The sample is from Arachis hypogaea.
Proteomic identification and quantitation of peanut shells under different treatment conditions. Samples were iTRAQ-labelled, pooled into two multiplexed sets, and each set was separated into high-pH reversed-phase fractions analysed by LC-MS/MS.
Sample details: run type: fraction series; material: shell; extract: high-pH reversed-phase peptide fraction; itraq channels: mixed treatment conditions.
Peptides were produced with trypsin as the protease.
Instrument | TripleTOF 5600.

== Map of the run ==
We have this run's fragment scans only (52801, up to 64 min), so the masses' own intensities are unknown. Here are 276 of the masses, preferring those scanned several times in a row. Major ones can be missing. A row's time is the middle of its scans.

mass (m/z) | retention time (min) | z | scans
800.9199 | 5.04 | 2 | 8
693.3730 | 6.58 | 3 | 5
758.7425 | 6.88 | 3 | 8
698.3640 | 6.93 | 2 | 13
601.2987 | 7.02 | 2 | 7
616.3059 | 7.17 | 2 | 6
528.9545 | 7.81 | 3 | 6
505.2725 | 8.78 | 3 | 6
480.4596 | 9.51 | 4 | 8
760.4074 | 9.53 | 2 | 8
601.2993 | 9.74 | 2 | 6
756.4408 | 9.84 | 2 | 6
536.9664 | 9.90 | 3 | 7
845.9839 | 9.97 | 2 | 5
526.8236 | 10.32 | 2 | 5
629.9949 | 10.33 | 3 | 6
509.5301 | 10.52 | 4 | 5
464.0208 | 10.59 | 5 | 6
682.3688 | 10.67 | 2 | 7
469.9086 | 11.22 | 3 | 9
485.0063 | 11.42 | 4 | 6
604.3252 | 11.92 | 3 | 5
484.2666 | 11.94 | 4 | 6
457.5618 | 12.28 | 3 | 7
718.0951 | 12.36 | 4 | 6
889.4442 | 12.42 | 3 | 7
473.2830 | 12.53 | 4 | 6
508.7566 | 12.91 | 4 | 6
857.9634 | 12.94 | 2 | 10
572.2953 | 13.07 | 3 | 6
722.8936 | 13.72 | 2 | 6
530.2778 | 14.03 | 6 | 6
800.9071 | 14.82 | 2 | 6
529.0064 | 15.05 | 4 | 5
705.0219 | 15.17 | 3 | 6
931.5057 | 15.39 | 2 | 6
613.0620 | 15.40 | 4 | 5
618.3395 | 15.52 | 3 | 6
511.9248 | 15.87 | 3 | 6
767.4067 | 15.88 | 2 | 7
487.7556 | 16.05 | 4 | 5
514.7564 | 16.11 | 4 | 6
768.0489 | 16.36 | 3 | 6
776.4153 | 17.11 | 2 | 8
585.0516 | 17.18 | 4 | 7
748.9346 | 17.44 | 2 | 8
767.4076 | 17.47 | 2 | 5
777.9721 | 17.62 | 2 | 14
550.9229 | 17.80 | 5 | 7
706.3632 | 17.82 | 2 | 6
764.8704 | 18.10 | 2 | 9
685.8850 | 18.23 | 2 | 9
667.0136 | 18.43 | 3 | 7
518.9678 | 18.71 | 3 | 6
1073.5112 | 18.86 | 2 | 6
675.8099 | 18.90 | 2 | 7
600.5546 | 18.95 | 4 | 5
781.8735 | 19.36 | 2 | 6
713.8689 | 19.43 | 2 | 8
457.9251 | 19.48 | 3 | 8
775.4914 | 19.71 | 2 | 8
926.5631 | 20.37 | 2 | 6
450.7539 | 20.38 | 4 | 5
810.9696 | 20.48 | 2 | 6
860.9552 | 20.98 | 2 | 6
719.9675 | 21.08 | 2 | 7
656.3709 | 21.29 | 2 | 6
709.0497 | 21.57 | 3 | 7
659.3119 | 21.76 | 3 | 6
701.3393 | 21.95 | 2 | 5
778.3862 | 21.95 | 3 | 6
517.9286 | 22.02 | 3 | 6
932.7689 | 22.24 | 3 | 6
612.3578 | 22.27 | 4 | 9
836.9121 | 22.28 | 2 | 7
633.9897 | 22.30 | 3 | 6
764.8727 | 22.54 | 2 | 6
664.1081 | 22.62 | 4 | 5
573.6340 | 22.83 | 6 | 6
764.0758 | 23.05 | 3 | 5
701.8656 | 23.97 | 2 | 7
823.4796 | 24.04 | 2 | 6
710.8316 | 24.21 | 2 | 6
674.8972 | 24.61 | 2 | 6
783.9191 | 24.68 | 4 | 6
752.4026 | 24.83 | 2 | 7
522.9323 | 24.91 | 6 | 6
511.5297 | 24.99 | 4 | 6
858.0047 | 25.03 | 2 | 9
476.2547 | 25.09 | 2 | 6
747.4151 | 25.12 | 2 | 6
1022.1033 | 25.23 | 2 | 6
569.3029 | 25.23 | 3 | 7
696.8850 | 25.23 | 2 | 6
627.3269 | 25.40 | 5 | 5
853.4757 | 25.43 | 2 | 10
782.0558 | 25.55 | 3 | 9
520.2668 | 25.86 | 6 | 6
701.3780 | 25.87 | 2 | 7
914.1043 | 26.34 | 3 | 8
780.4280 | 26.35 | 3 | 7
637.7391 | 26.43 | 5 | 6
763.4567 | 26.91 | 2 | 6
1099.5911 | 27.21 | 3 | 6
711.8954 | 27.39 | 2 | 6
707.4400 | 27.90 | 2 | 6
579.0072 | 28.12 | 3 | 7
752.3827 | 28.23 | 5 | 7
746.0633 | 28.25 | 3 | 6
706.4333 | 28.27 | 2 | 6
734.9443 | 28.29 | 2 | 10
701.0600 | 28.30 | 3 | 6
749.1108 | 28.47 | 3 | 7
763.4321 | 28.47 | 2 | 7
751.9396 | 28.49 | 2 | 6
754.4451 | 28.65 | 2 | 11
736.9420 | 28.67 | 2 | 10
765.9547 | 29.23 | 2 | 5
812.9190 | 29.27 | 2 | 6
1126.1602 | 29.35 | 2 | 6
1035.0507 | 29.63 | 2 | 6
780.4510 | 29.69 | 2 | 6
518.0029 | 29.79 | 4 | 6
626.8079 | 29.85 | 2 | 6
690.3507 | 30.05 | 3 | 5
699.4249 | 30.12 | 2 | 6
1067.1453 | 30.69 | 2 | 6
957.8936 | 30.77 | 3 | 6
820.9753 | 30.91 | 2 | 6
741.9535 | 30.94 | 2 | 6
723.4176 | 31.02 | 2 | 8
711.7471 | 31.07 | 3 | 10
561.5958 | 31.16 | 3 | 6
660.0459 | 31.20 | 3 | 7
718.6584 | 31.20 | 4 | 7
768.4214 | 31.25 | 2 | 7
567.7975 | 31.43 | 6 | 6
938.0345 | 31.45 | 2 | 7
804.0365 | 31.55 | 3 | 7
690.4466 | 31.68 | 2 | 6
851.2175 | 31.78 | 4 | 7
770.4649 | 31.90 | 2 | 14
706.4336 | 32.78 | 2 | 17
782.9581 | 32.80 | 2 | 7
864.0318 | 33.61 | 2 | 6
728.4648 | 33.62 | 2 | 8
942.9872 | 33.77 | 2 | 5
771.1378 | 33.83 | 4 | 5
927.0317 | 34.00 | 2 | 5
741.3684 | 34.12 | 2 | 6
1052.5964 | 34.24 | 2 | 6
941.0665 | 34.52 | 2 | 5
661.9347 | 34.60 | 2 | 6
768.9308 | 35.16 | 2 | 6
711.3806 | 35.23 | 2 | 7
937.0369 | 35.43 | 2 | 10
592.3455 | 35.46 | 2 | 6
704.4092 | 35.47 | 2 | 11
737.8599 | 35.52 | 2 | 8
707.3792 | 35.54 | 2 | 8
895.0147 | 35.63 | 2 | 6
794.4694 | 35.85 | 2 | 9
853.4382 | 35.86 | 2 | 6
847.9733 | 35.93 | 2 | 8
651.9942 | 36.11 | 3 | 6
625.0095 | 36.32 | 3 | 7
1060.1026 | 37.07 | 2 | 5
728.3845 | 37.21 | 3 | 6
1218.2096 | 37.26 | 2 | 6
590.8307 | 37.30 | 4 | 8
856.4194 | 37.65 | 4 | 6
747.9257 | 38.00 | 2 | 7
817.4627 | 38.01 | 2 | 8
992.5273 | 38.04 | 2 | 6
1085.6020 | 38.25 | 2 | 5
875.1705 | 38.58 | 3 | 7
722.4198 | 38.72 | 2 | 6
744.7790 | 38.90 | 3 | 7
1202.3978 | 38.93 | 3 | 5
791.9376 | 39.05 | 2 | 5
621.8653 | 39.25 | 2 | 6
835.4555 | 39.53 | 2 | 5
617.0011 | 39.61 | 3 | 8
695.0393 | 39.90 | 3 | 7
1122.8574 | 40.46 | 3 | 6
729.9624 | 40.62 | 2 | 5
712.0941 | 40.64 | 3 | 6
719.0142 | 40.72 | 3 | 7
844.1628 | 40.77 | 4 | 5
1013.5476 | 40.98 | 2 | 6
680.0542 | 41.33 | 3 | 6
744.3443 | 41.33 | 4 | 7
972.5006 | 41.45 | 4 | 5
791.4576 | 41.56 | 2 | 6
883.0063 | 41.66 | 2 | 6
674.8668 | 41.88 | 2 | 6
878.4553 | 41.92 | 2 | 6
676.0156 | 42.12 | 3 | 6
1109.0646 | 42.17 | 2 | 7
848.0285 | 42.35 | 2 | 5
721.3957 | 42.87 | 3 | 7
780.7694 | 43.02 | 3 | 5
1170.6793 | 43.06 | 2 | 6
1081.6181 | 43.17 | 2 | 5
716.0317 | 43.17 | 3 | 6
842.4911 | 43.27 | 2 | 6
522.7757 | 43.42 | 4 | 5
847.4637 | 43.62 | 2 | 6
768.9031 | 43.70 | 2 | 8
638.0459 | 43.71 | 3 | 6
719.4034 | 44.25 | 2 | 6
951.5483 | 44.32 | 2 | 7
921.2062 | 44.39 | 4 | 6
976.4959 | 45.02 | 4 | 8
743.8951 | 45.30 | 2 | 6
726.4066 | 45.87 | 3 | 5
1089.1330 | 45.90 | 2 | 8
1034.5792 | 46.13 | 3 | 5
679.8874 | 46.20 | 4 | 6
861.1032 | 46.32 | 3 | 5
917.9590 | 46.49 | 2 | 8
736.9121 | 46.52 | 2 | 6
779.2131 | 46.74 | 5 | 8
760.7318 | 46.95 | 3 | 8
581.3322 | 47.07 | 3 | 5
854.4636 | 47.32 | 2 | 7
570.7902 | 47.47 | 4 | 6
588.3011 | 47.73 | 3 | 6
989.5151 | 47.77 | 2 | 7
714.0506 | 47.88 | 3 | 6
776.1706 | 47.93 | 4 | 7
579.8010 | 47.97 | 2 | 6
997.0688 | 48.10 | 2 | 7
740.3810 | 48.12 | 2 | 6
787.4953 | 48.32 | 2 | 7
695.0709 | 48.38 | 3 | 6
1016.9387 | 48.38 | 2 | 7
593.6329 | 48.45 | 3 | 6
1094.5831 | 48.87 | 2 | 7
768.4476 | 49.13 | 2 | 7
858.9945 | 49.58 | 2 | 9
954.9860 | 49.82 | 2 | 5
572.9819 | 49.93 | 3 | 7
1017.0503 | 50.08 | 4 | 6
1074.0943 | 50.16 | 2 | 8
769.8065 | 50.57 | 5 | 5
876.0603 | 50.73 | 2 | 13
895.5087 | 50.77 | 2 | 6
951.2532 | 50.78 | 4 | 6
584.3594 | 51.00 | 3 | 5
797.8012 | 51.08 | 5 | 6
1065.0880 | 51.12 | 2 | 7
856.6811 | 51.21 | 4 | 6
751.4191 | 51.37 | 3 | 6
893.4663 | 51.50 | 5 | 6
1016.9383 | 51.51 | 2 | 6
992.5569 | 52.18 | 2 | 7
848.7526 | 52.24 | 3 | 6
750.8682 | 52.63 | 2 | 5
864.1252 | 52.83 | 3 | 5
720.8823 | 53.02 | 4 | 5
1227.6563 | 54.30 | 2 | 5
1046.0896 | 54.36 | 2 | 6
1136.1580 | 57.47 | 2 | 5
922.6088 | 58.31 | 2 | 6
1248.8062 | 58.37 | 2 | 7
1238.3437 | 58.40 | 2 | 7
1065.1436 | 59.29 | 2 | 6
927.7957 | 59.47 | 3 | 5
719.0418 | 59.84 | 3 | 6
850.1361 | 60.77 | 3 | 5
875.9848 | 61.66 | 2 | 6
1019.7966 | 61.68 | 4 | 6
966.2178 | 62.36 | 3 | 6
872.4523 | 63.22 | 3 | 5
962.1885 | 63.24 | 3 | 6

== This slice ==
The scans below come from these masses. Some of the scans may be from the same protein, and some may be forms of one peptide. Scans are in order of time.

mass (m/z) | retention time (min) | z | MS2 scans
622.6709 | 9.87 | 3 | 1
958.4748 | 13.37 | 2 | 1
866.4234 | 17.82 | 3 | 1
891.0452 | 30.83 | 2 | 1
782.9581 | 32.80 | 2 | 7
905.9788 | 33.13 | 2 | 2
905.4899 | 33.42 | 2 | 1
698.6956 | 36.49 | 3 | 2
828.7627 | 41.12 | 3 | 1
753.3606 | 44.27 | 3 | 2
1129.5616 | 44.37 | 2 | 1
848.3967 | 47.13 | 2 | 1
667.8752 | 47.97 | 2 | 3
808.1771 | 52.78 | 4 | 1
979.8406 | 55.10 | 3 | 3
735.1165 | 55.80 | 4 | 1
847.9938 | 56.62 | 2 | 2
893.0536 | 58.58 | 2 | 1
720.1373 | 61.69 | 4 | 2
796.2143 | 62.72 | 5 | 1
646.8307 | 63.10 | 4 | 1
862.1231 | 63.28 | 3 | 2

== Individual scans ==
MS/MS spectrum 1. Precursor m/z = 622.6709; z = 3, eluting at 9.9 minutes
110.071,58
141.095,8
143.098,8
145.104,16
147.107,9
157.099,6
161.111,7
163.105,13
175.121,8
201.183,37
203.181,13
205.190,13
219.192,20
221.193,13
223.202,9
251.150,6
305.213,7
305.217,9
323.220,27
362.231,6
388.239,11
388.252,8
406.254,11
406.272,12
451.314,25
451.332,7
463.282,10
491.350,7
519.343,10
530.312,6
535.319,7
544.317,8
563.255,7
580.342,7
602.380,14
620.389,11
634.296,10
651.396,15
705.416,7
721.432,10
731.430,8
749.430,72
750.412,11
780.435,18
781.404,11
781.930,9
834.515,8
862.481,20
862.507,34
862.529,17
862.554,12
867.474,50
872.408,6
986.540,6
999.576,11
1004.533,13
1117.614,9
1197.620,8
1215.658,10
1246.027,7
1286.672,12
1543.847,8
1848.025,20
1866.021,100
Hits:
1) [iTRAQ8plex]-TITEIHSEAEK[iTRAQ8plex] (prob. 99%)
Annotated peaks: H immonium 110.071, intact tag 305.213, b1 406.254, y1 451.314, a2 491.350, b2 519.343, b3-H2O 602.380, b3 620.389, y3 651.396, b4-H2O 731.430, b4 749.430, y4 780.435, b5 862.529, y5 867.474, y6-H2O 986.540, b6 999.576, y6 1004.533, y7 1117.614, b8-H2O 1197.620, b8 1215.658, b9 1286.672

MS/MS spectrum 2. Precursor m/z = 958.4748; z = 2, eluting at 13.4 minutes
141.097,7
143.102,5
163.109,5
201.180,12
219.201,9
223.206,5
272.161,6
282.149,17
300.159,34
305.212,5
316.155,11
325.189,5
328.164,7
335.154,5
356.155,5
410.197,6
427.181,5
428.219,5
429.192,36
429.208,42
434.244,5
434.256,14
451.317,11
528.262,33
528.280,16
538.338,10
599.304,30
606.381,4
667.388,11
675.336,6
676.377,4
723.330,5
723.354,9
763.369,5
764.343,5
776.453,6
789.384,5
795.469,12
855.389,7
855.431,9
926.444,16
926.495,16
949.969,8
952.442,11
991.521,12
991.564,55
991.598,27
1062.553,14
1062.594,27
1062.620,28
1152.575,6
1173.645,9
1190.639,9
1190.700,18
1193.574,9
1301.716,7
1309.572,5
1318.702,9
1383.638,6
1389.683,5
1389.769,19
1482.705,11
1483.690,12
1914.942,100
Hits:
1) [iTRAQ8plex]-ESSDQLYNAATQER (prob. 90%)
Annotated peaks: intact tag 305.212, b1 434.256, y6 675.336, b4 723.354, y7 789.384, precursor-NH3^2 949.969, y8 952.442, y10 1193.574, y13 1482.705

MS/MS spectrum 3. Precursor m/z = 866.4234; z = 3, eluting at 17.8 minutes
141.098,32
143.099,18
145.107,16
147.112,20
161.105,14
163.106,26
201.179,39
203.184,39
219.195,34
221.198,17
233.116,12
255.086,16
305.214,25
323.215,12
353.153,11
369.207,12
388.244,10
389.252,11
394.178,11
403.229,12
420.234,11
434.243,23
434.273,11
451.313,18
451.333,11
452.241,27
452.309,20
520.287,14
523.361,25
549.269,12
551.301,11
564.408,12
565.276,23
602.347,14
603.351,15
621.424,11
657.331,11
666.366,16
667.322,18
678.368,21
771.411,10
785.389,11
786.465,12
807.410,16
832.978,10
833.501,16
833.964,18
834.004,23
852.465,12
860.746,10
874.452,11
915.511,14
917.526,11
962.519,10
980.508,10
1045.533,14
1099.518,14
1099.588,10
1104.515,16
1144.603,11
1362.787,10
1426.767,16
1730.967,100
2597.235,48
Hits: not identified

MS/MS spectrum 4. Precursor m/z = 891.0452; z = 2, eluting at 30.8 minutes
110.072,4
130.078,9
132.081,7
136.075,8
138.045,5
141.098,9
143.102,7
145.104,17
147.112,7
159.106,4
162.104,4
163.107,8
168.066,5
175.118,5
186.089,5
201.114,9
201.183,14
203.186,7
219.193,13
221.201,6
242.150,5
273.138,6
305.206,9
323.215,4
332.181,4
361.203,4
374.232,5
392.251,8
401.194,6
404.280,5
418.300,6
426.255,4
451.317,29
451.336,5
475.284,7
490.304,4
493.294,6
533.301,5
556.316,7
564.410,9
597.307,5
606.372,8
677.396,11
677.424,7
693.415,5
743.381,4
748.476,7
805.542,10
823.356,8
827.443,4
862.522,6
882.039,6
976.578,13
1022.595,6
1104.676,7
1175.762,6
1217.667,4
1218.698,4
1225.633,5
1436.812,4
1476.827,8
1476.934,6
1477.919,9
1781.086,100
Hits:
1) [iTRAQ8plex]-STIAALDLQLK[iTRAQ8plex] (prob. 99%)
Annotated peaks: b1 392.251, y1 451.317, b2-H2O 475.284, b2 493.294, y2 564.410, b3 606.372, b4 677.424, y4 805.542, precursor-H2O^2 882.039, b7 976.578, y7 1104.676

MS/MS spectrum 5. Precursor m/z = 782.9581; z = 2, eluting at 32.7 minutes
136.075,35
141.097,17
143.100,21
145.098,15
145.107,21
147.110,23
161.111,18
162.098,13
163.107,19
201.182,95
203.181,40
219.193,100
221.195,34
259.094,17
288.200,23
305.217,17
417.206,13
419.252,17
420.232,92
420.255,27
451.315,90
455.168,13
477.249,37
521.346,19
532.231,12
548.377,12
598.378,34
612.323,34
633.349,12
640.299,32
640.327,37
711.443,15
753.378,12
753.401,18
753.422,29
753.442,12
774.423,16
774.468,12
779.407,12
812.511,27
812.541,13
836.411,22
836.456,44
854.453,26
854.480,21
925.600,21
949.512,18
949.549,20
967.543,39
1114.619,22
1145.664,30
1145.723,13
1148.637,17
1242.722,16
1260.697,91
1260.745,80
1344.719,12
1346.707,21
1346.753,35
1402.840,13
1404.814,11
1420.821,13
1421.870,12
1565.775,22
Hits:
1) [iTRAQ8plex]-DGYLTLFK[iTRAQ8plex] (prob. 99%)
Annotated peaks: Y immonium 136.075, b1 420.232, y1 451.315, b2 477.249, y2 598.378, a3 612.323, b3 640.327, b4 753.401, y4 812.511, b5-H2O 836.456, b5 854.453, y5 925.600, b6-H2O 949.512, b6 967.543, b7 1114.619, y7 1145.664

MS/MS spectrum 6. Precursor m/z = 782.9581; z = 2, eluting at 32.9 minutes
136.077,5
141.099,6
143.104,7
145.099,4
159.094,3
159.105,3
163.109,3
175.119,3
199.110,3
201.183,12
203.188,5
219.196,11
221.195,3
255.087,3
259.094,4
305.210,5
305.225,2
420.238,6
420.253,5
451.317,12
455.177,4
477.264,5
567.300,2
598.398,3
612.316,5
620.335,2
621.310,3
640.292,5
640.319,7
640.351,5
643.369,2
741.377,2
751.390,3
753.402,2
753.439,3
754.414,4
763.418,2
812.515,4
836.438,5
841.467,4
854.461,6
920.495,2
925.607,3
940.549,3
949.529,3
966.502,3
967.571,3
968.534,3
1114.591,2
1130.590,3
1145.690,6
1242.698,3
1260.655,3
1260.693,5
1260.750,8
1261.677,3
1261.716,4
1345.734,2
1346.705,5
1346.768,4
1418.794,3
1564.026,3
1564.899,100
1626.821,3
The same precursor as scan 5 and at about the same time. The peaks in common include that scan's b1, b3, b4, b5, y1, y4, y5 and y7.
Hits:
1) [iTRAQ8plex]-DGYLTLFK[iTRAQ8plex] (prob. 99%)
Annotated peaks: Y immonium 136.077, intact tag 305.210, b1 420.238, y1 451.317, b2 477.264, y2 598.398, b3 640.319, b4 753.402, y4 812.515, b5-H2O 836.438, b5 854.461, y5 925.607, b6-H2O 949.529, b7 1114.591, y7 1145.690

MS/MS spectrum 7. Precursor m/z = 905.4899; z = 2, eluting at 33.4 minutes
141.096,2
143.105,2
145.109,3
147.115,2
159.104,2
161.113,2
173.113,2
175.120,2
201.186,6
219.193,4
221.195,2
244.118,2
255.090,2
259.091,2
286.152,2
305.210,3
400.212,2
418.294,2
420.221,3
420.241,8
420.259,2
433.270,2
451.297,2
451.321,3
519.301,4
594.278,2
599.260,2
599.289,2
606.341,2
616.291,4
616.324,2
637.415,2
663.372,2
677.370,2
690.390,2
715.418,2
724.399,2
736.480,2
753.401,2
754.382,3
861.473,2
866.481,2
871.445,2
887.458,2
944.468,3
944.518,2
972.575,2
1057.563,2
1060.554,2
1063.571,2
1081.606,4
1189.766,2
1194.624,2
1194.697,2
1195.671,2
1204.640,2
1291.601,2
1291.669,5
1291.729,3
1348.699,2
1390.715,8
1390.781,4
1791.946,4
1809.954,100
Hits:
1) [iTRAQ8plex]-DVSFLTNLPGASER (prob. 99%)
Annotated peaks: y1 175.120, y2-H2O 286.152, b1 420.241, b2 519.301, y6-NH3 599.289, b3 606.341, b4 753.401, b5 866.481, y9 944.468, y10 1057.563, b7-H2O 1063.571, y11 1204.640, y12 1291.669, b9 1291.729, y13 1390.715

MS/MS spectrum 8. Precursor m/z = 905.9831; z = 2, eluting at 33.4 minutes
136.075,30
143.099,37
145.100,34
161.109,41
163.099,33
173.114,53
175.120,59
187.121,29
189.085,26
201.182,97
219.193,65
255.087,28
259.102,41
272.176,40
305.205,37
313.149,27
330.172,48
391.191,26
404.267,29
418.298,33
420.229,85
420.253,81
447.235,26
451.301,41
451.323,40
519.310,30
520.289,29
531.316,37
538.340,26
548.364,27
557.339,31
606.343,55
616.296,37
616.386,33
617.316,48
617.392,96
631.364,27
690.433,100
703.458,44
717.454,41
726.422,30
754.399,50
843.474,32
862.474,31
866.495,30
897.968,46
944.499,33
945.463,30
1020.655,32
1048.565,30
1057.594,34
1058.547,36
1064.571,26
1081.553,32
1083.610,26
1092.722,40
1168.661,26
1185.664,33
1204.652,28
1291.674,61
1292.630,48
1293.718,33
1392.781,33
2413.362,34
Compared with scan 7, the neutral mass is about 0.99 Da heavier. The peaks in common include that scan's b2, b3, b5 and y1. Moved by the same mass: scan 7's y9 to 945.463, y10 to 1058.547, y12 to 1292.630.
Hits:
1) [iTRAQ8plex]-DVSFLTN[Deamidated]LPGASER (prob. 70%)
Annotated peaks: y1 175.120, y3 391.191, b2 519.310, b3 606.343, y6 616.296, b5 866.495, y9 945.463, y10 1058.547, b7-H2O 1064.571, y12 1292.630

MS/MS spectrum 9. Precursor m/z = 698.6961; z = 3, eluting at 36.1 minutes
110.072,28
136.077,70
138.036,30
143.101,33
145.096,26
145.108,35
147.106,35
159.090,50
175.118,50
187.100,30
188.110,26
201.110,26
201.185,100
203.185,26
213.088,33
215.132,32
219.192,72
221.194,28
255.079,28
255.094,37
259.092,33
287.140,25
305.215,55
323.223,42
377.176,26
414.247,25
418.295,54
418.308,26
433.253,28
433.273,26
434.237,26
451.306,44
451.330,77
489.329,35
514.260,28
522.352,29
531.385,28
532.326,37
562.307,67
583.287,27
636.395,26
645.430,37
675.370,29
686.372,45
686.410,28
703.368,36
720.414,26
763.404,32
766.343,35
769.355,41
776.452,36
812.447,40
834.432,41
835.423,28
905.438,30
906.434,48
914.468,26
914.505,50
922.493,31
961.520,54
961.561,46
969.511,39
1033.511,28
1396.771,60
Hits:
1) [iTRAQ8plex]-QELTGQVQAMTQDLAR isolated at M+1 (prob. 85%)
Annotated peaks: y1 175.118, b1 433.273, b2 562.307, y6 703.368, b4 776.452, y8 905.438, y8 iso1 906.434, b6 961.520, y9 1033.511

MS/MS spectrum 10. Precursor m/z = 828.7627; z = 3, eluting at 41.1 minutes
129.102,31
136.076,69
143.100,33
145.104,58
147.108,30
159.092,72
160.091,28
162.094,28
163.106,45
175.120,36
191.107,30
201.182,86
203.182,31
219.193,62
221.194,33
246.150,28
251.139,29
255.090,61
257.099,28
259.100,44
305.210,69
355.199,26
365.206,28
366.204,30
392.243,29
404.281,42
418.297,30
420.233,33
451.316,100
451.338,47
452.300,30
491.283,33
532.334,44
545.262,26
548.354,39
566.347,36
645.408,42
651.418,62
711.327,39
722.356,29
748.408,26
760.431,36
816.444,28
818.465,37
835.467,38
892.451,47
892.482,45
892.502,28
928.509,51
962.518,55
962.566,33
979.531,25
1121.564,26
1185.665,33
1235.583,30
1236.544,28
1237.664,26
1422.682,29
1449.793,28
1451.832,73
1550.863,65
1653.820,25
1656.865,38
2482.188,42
Hits:
1) [iTRAQ8plex]-SNSELGPMDWVGSGFYK[iTRAQ8plex] isolated at M+2 (prob. 90%)
Annotated peaks: Y immonium 136.076, W immonium 159.092, intact tag 305.210, b1 392.243, y1 451.316, b4 722.356, y4 818.465, y6 962.518, b9 1235.583

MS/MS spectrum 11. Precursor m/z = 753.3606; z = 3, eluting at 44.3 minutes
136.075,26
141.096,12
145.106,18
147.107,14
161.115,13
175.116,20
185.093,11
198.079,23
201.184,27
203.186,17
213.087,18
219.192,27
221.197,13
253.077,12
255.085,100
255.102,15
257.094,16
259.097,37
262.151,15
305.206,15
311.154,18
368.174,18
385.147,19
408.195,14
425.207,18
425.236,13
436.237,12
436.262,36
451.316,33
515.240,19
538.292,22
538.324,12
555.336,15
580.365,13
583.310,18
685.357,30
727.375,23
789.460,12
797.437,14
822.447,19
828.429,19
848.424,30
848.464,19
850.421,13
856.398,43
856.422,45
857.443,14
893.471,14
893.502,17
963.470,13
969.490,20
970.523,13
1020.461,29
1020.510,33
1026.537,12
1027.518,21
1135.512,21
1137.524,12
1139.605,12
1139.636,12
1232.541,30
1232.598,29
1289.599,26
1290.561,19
Hits:
1) [iTRAQ8plex]-MFSGELGPDGDYFIYSR (prob. 99%)
Annotated peaks: Y immonium 136.075, y1 175.116, y2 262.151, y3-NH3 408.195, y3 425.207, y4 538.292, a2 555.336, b2 583.310, y5 685.357, b4 727.375, y6 848.424, b5 856.422, y7 963.470, b6 969.490, y8 1020.461, b7 1026.537, y9 1135.512, y10 1232.541, y11 1289.599

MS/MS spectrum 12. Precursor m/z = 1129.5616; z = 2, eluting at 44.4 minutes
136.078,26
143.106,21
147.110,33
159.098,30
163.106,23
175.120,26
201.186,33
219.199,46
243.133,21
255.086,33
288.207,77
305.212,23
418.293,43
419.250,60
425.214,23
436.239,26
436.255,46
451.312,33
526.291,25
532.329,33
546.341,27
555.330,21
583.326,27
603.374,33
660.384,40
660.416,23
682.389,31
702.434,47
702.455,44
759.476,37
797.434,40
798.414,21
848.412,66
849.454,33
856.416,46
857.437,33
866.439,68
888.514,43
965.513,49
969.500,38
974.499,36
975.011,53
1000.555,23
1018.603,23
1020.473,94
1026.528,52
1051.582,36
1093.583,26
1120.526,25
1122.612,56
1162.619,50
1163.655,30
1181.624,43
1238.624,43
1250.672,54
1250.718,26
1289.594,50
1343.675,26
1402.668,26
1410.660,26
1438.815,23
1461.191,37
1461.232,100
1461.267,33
The same neutral mass as scan 11, at another charge and at about the same time. Recurring here: that scan's b5, b6, b7, y1, y3, y8 and y11.
Hits:
1) [iTRAQ8plex]-MFSGELGPDGDYFIYSR (prob. 99%)
Annotated peaks: Y immonium 136.078, y1 175.120, intact tag 305.212, y3 425.214, b1 436.255, a2 555.330, b2 583.326, b5 856.416, b6 969.500, y8 1020.473, b7 1026.528, precursor-H2O^2 1120.526, b9 1238.624, y11 1289.594, y12 1402.668, b11 1410.660

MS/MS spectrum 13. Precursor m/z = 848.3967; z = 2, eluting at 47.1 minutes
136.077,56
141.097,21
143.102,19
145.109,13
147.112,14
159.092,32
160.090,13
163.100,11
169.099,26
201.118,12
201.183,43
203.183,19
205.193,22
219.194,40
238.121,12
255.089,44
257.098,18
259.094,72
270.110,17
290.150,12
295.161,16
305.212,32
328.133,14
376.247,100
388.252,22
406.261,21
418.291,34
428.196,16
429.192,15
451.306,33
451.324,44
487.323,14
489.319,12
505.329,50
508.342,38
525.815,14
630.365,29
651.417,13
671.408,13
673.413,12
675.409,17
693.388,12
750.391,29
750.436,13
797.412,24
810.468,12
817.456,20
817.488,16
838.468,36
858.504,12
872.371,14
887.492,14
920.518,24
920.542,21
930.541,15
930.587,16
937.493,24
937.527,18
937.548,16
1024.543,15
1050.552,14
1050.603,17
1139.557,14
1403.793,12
Hits: no peptide assigned

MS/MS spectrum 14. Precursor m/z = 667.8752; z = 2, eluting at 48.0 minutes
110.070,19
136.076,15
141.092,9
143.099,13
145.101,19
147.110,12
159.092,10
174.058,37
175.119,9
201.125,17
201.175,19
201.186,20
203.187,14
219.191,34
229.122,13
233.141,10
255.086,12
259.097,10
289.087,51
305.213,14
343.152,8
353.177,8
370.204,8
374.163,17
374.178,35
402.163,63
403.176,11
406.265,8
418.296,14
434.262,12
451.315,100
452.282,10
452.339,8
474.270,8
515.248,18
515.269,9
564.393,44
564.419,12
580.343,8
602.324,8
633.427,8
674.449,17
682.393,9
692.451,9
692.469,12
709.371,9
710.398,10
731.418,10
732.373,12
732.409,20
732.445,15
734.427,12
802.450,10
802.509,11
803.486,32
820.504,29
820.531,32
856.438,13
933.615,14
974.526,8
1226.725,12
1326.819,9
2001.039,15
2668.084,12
Hits:
1) [Acetyl]-MDLIQQLK[iTRAQ8plex] (prob. 99%)
Annotated peaks: b1 174.058, b2 289.087, intact tag 305.213, a3 374.178, b3 402.163, y1 451.315, b4 515.248, y2 564.393, y3-H2O 674.449, y3 692.469, y4-H2O 802.509, y4-NH3 803.486, y4 820.531, y5 933.615

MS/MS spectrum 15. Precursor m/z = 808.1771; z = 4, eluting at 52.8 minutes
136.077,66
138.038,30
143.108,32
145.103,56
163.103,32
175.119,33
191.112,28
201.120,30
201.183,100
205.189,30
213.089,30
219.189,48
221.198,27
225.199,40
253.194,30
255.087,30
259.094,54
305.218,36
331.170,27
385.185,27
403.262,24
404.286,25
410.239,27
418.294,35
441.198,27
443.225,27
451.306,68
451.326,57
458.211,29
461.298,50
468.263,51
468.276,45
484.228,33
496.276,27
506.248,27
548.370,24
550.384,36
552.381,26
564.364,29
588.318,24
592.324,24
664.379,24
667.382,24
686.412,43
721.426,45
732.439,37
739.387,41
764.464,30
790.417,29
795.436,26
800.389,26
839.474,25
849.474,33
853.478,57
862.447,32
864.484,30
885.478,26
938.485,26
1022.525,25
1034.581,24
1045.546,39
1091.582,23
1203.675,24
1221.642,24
Hits: unknown

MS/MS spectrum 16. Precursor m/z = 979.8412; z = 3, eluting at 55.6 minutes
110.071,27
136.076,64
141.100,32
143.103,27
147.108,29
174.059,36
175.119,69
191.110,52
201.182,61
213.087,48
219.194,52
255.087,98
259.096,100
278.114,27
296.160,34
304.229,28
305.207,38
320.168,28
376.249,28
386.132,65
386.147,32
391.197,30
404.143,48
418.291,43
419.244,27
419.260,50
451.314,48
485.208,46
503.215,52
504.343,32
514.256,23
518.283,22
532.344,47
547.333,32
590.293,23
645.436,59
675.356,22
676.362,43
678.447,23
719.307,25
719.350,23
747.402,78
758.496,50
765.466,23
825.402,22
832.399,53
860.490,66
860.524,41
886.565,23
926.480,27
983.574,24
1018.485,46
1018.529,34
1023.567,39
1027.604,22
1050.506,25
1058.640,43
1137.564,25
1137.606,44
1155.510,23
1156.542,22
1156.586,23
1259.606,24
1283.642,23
Hits:
1) [iTRAQ8plex]-LEEALYNIQFEQHWLEAQTDR (prob. 90%)
Annotated peaks: H immonium 110.071, Y immonium 136.076, y1 175.119, y3 391.197, b1 418.291, b2 547.333, y5 590.293, b5 860.490, y8 1018.485, b6 1023.567, y9-H2O 1137.564, b7 1137.606

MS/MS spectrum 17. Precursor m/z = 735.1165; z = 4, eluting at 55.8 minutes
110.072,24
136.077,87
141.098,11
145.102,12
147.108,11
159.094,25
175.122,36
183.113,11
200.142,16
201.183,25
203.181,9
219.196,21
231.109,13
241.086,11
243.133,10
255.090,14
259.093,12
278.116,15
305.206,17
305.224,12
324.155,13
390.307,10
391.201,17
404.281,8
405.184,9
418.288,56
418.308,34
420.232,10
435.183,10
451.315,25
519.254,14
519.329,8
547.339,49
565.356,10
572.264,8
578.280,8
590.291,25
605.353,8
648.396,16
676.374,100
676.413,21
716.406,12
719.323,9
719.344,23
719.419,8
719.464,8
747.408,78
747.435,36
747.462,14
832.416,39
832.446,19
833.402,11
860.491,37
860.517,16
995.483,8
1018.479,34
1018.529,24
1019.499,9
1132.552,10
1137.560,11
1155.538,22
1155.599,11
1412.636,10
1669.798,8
Same neutral mass as scan 16, at another charge and at about the same time. Recurring here: scan 16's b1, b2, b5, y1, y3, y5 and y8.
Hits:
1) [iTRAQ8plex]-LEEALYNIQFEQHWLEAQTDR (prob. 99%)
Annotated peaks: H immonium 110.072, Y immonium 136.077, W immonium 159.094, y1 175.122, internal LE 243.133, internal EE 259.093, a1 390.307, y3 391.201, b1 418.288, y4 519.254, b2 547.339, y9^2 578.280, y5 590.291, a3 648.396, b3 676.374, y6 719.323, a4 719.419, b4 747.408, y7 832.416, b5 860.491, y8 1018.479, y9-H2O 1137.560, y9 1155.538, y11 1412.636, y13-H2O 1669.798

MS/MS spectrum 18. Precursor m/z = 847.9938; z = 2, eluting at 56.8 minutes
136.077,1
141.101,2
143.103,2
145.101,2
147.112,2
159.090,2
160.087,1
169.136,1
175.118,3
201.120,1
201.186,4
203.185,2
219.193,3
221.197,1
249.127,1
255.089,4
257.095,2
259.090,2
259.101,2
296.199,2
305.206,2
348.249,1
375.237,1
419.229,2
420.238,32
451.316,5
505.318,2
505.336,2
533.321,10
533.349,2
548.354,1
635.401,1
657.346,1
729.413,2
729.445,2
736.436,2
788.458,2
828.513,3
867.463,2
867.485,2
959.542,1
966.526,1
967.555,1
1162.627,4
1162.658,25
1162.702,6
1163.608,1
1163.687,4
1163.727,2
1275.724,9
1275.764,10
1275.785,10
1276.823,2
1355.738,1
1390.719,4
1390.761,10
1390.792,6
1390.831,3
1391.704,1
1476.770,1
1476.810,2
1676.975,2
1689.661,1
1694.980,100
Hits:
1) [iTRAQ8plex]-DLPVVMTFLISR (prob. 99%)
Annotated peaks: y1 175.118, internal PVV 296.199, y3 375.237, b1 420.238, a2 505.336, b2 533.321, b4 729.445, y6 736.436, b5 828.513, y7 867.485, b6 959.542, y8 966.526, y10 1162.658, y11 1275.764, precursor 1694.980

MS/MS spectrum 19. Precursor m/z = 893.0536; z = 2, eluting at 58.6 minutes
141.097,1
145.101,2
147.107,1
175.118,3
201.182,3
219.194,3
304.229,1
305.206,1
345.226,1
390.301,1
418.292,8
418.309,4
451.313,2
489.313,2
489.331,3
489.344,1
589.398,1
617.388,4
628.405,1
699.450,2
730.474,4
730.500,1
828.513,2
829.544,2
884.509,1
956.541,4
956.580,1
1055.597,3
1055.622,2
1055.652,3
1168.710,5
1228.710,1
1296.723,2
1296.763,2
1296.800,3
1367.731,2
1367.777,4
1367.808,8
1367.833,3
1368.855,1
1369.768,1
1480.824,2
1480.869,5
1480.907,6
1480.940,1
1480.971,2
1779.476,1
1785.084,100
Hits:
1) [iTRAQ8plex]-LAQLVQEAALVAVR (prob. 99%)
Annotated peaks: y1 175.118, y3 345.226, a1 390.301, b1 418.292, b2 489.331, a3 589.398, b3 617.388, y6 628.405, y7 699.450, b4 730.474, b5 829.544, y9 956.541, y10 1055.622, y11 1168.710, b9 1228.710, y12 1296.763, y13 1367.808, precursor 1785.084

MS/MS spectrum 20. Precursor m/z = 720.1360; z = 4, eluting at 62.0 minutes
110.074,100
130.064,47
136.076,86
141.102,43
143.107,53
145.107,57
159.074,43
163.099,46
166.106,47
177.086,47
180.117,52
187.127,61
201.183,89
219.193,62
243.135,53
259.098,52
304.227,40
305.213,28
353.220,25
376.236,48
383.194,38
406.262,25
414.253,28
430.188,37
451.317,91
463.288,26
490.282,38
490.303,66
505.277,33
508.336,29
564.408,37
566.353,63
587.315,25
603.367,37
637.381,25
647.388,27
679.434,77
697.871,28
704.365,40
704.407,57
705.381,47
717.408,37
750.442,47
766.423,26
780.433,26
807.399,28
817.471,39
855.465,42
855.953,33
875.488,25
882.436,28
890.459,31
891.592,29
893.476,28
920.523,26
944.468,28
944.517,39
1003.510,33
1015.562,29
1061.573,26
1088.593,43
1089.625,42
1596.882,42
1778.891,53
Hits:
1) [iTRAQ8plex]-ANLNTGSVLEYALAFTSAALDK[iTRAQ8plex] (prob. 90%)
Annotated peaks: Y immonium 136.076, intact tag 305.213, y1 451.317, y2 566.353, b3 603.367, y3 679.434, b4 717.408, b6 875.488, b7-H2O 944.517, b8 1061.573

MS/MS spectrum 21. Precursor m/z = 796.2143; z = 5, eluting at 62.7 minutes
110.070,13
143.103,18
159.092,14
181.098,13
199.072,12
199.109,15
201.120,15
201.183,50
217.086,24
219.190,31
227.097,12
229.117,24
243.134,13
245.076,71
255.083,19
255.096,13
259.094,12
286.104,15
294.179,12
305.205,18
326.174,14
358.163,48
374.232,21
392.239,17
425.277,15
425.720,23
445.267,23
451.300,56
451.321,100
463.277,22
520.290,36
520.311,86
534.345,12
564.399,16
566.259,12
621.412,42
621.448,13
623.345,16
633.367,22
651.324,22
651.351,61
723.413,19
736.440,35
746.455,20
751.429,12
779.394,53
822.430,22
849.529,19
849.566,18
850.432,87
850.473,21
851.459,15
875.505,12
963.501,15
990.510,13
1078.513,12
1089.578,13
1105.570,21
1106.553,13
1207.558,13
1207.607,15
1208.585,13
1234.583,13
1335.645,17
Hits:
1) [iTRAQ8plex]-SAGMQAIDEIVPTLLHALEDDETSDTALDGLK[iTRAQ8plex] (prob. 90%)
Annotated peaks: H immonium 110.070, b1 392.239, y5^2 425.277, b2-H2O 445.267, y1 451.321, b2 463.277, b3 520.311, y2 564.399, y3 621.412, a4 623.345, internal PTLLHA 633.367, b4 651.351, y4 736.440, b5 779.394, y5 849.529, b6 850.432, b7 963.501, b9 1207.607

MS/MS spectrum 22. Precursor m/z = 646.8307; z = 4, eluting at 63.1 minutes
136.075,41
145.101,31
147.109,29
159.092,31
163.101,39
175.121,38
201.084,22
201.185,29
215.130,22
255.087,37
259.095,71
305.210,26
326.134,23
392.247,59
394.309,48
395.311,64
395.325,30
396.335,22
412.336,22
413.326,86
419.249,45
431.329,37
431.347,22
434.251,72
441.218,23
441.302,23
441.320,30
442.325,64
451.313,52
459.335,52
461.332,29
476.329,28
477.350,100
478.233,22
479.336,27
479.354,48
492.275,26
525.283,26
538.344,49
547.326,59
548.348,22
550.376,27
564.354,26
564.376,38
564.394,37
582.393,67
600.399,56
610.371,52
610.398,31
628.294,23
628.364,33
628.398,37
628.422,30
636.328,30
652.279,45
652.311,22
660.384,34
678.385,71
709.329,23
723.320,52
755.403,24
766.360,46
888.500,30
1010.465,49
Hits:
1) [iTRAQ8plex]-EIMPILMDTLISSLASSSSER (prob. 90%)
Annotated peaks: y1 175.121, intact tag 305.210, b1 434.251, y4 478.233, b2 547.326, y6 652.279, b3 678.385, y7 723.320, b5 888.500, y10 1010.465

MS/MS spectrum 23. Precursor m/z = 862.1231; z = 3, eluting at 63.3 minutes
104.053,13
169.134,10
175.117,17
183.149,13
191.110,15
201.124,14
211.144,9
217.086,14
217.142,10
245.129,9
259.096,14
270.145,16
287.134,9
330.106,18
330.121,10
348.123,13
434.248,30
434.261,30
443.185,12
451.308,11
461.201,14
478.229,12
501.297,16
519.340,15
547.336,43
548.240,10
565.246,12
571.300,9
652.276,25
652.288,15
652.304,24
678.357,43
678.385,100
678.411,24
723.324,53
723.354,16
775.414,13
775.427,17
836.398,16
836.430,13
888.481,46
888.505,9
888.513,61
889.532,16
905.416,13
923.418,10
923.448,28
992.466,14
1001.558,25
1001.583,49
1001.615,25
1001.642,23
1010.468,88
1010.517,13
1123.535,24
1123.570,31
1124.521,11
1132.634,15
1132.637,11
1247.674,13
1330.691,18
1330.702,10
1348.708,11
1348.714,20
The same neutral mass as scan 22, at another charge and at about the same time. Recurring here: that scan's b2, b3, b5, y1, y4, y6, y7 and y10.
Hits:
1) [iTRAQ8plex]-EIMPILMDTLISSLASSSSER (prob. 99%)
Annotated peaks: M immonium 104.053, y1 175.117, internal PI-CO 183.149, internal IS 201.124, internal PI 211.144, internal IM 245.129, y2-NH3 287.134, internal MDT 348.123, b1 434.261, y4-NH3 461.201, y4 478.229, a2 519.340, b2 547.336, y5-NH3 548.240, y6 652.288, b3 678.385, y7 723.324, b4 775.427, y8 836.398, b5 888.513, y9-H2O 905.416, y9 923.448, y10-H2O 992.466, b6 1001.615, y10 1010.468, y19-H2O^2 1010.517, y11 1123.570, b7 1132.637, b8 1247.674, b9-H2O 1330.702, b9 1348.714

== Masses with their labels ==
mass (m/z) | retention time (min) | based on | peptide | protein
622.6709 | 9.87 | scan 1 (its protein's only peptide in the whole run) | [iTRAQ8plex]-TITEIHSEAEK[iTRAQ8plex] | MI domain-containing protein (A0A445EN38) (rests on one peptide)
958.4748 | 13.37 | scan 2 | [iTRAQ8plex]-ESSDQLYNAATQER | AAA+ ATPase domain-containing protein (A0A444ZZQ0)
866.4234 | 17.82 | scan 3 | unassigned | -
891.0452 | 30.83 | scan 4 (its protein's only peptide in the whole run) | [iTRAQ8plex]-STIAALDLQLK[iTRAQ8plex] | Uncharacterized protein (A0A445CI65) (rests on one peptide)
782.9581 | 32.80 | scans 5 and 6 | [iTRAQ8plex]-DGYLTLFK[iTRAQ8plex] | TOG domain-containing protein (A0A445CP60)
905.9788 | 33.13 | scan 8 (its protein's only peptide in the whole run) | [iTRAQ8plex]-DVSFLTN[Deamidated]LPGASER (uncertain) | NAD-dependent epimerase/dehydratase domain-containing protein (A0A445E6D9), if the peptide is right (rests on one peptide)
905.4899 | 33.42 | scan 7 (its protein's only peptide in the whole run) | [iTRAQ8plex]-DVSFLTNLPGASER | NAD-dependent epimerase/dehydratase domain-containing protein (A0A445E6D9) (rests on one peptide)
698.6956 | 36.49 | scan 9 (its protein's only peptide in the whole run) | [iTRAQ8plex]-QELTGQVQAMTQDLAR isolated at M+1 | Protein FLX-like 1 (A0A445CET0) (rests on one peptide)
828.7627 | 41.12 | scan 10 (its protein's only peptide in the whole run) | [iTRAQ8plex]-SNSELGPMDWVGSGFYK[iTRAQ8plex] isolated at M+2 | J domain-containing protein (A0A445BSS0) (rests on one peptide)
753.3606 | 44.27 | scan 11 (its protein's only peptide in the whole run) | [iTRAQ8plex]-MFSGELGPDGDYFIYSR | Methionine gamma-lyase (A0A444XPF7) (rests on one peptide)
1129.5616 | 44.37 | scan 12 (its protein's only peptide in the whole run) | [iTRAQ8plex]-MFSGELGPDGDYFIYSR | Methionine gamma-lyase (A0A444XPF7) (rests on one peptide)
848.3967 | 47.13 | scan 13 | unassigned | -
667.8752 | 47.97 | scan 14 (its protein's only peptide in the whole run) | [Acetyl]-MDLIQQLK[iTRAQ8plex] | TLC domain-containing protein (A0A445EV45) (rests on one peptide)
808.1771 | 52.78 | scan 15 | unassigned | -
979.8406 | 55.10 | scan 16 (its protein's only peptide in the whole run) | [iTRAQ8plex]-LEEALYNIQFEQHWLEAQTDR | GOLD domain-containing protein (A0A444YFW0) (rests on one peptide)
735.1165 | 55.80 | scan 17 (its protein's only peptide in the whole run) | [iTRAQ8plex]-LEEALYNIQFEQHWLEAQTDR | GOLD domain-containing protein (A0A444YFW0) (rests on one peptide)
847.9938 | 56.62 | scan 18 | [iTRAQ8plex]-DLPVVMTFLISR | TOG domain-containing protein (A0A445CP60)
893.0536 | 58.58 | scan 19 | [iTRAQ8plex]-LAQLVQEAALVAVR | AAA+ ATPase domain-containing protein (A0A444ZZQ0)
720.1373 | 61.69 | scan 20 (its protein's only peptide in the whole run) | [iTRAQ8plex]-ANLNTGSVLEYALAFTSAALDK[iTRAQ8plex] | CYRIA/CYRIB Rac1 binding domain-containing protein (A0A445CP64) (rests on one peptide)
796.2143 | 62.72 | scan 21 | [iTRAQ8plex]-SAGMQAIDEIVPTLLHALEDDETSDTALDGLK[iTRAQ8plex] | TOG domain-containing protein (A0A445CP60)
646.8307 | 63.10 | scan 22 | [iTRAQ8plex]-EIMPILMDTLISSLASSSSER | TOG domain-containing protein (A0A445CP60)
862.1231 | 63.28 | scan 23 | [iTRAQ8plex]-EIMPILMDTLISSLASSSSER | TOG domain-containing protein (A0A445CP60)

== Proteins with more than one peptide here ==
- Scans 2 and 19: 2 peptides of AAA+ ATPase domain-containing protein (Ahy_B03g064520, A0A444ZZQ0). These scans cover residues 559-572 and 662-675 of its 1021 residues.
- Scans 5, 6, 18, 21, 22 and 23: 4 peptides of TOG domain-containing protein (Ahy_A06g027591, A0A445CP60). These scans cover residues 1244-1255, 1747-1754, 1914-1934 and 2028-2059 of its 2713 residues.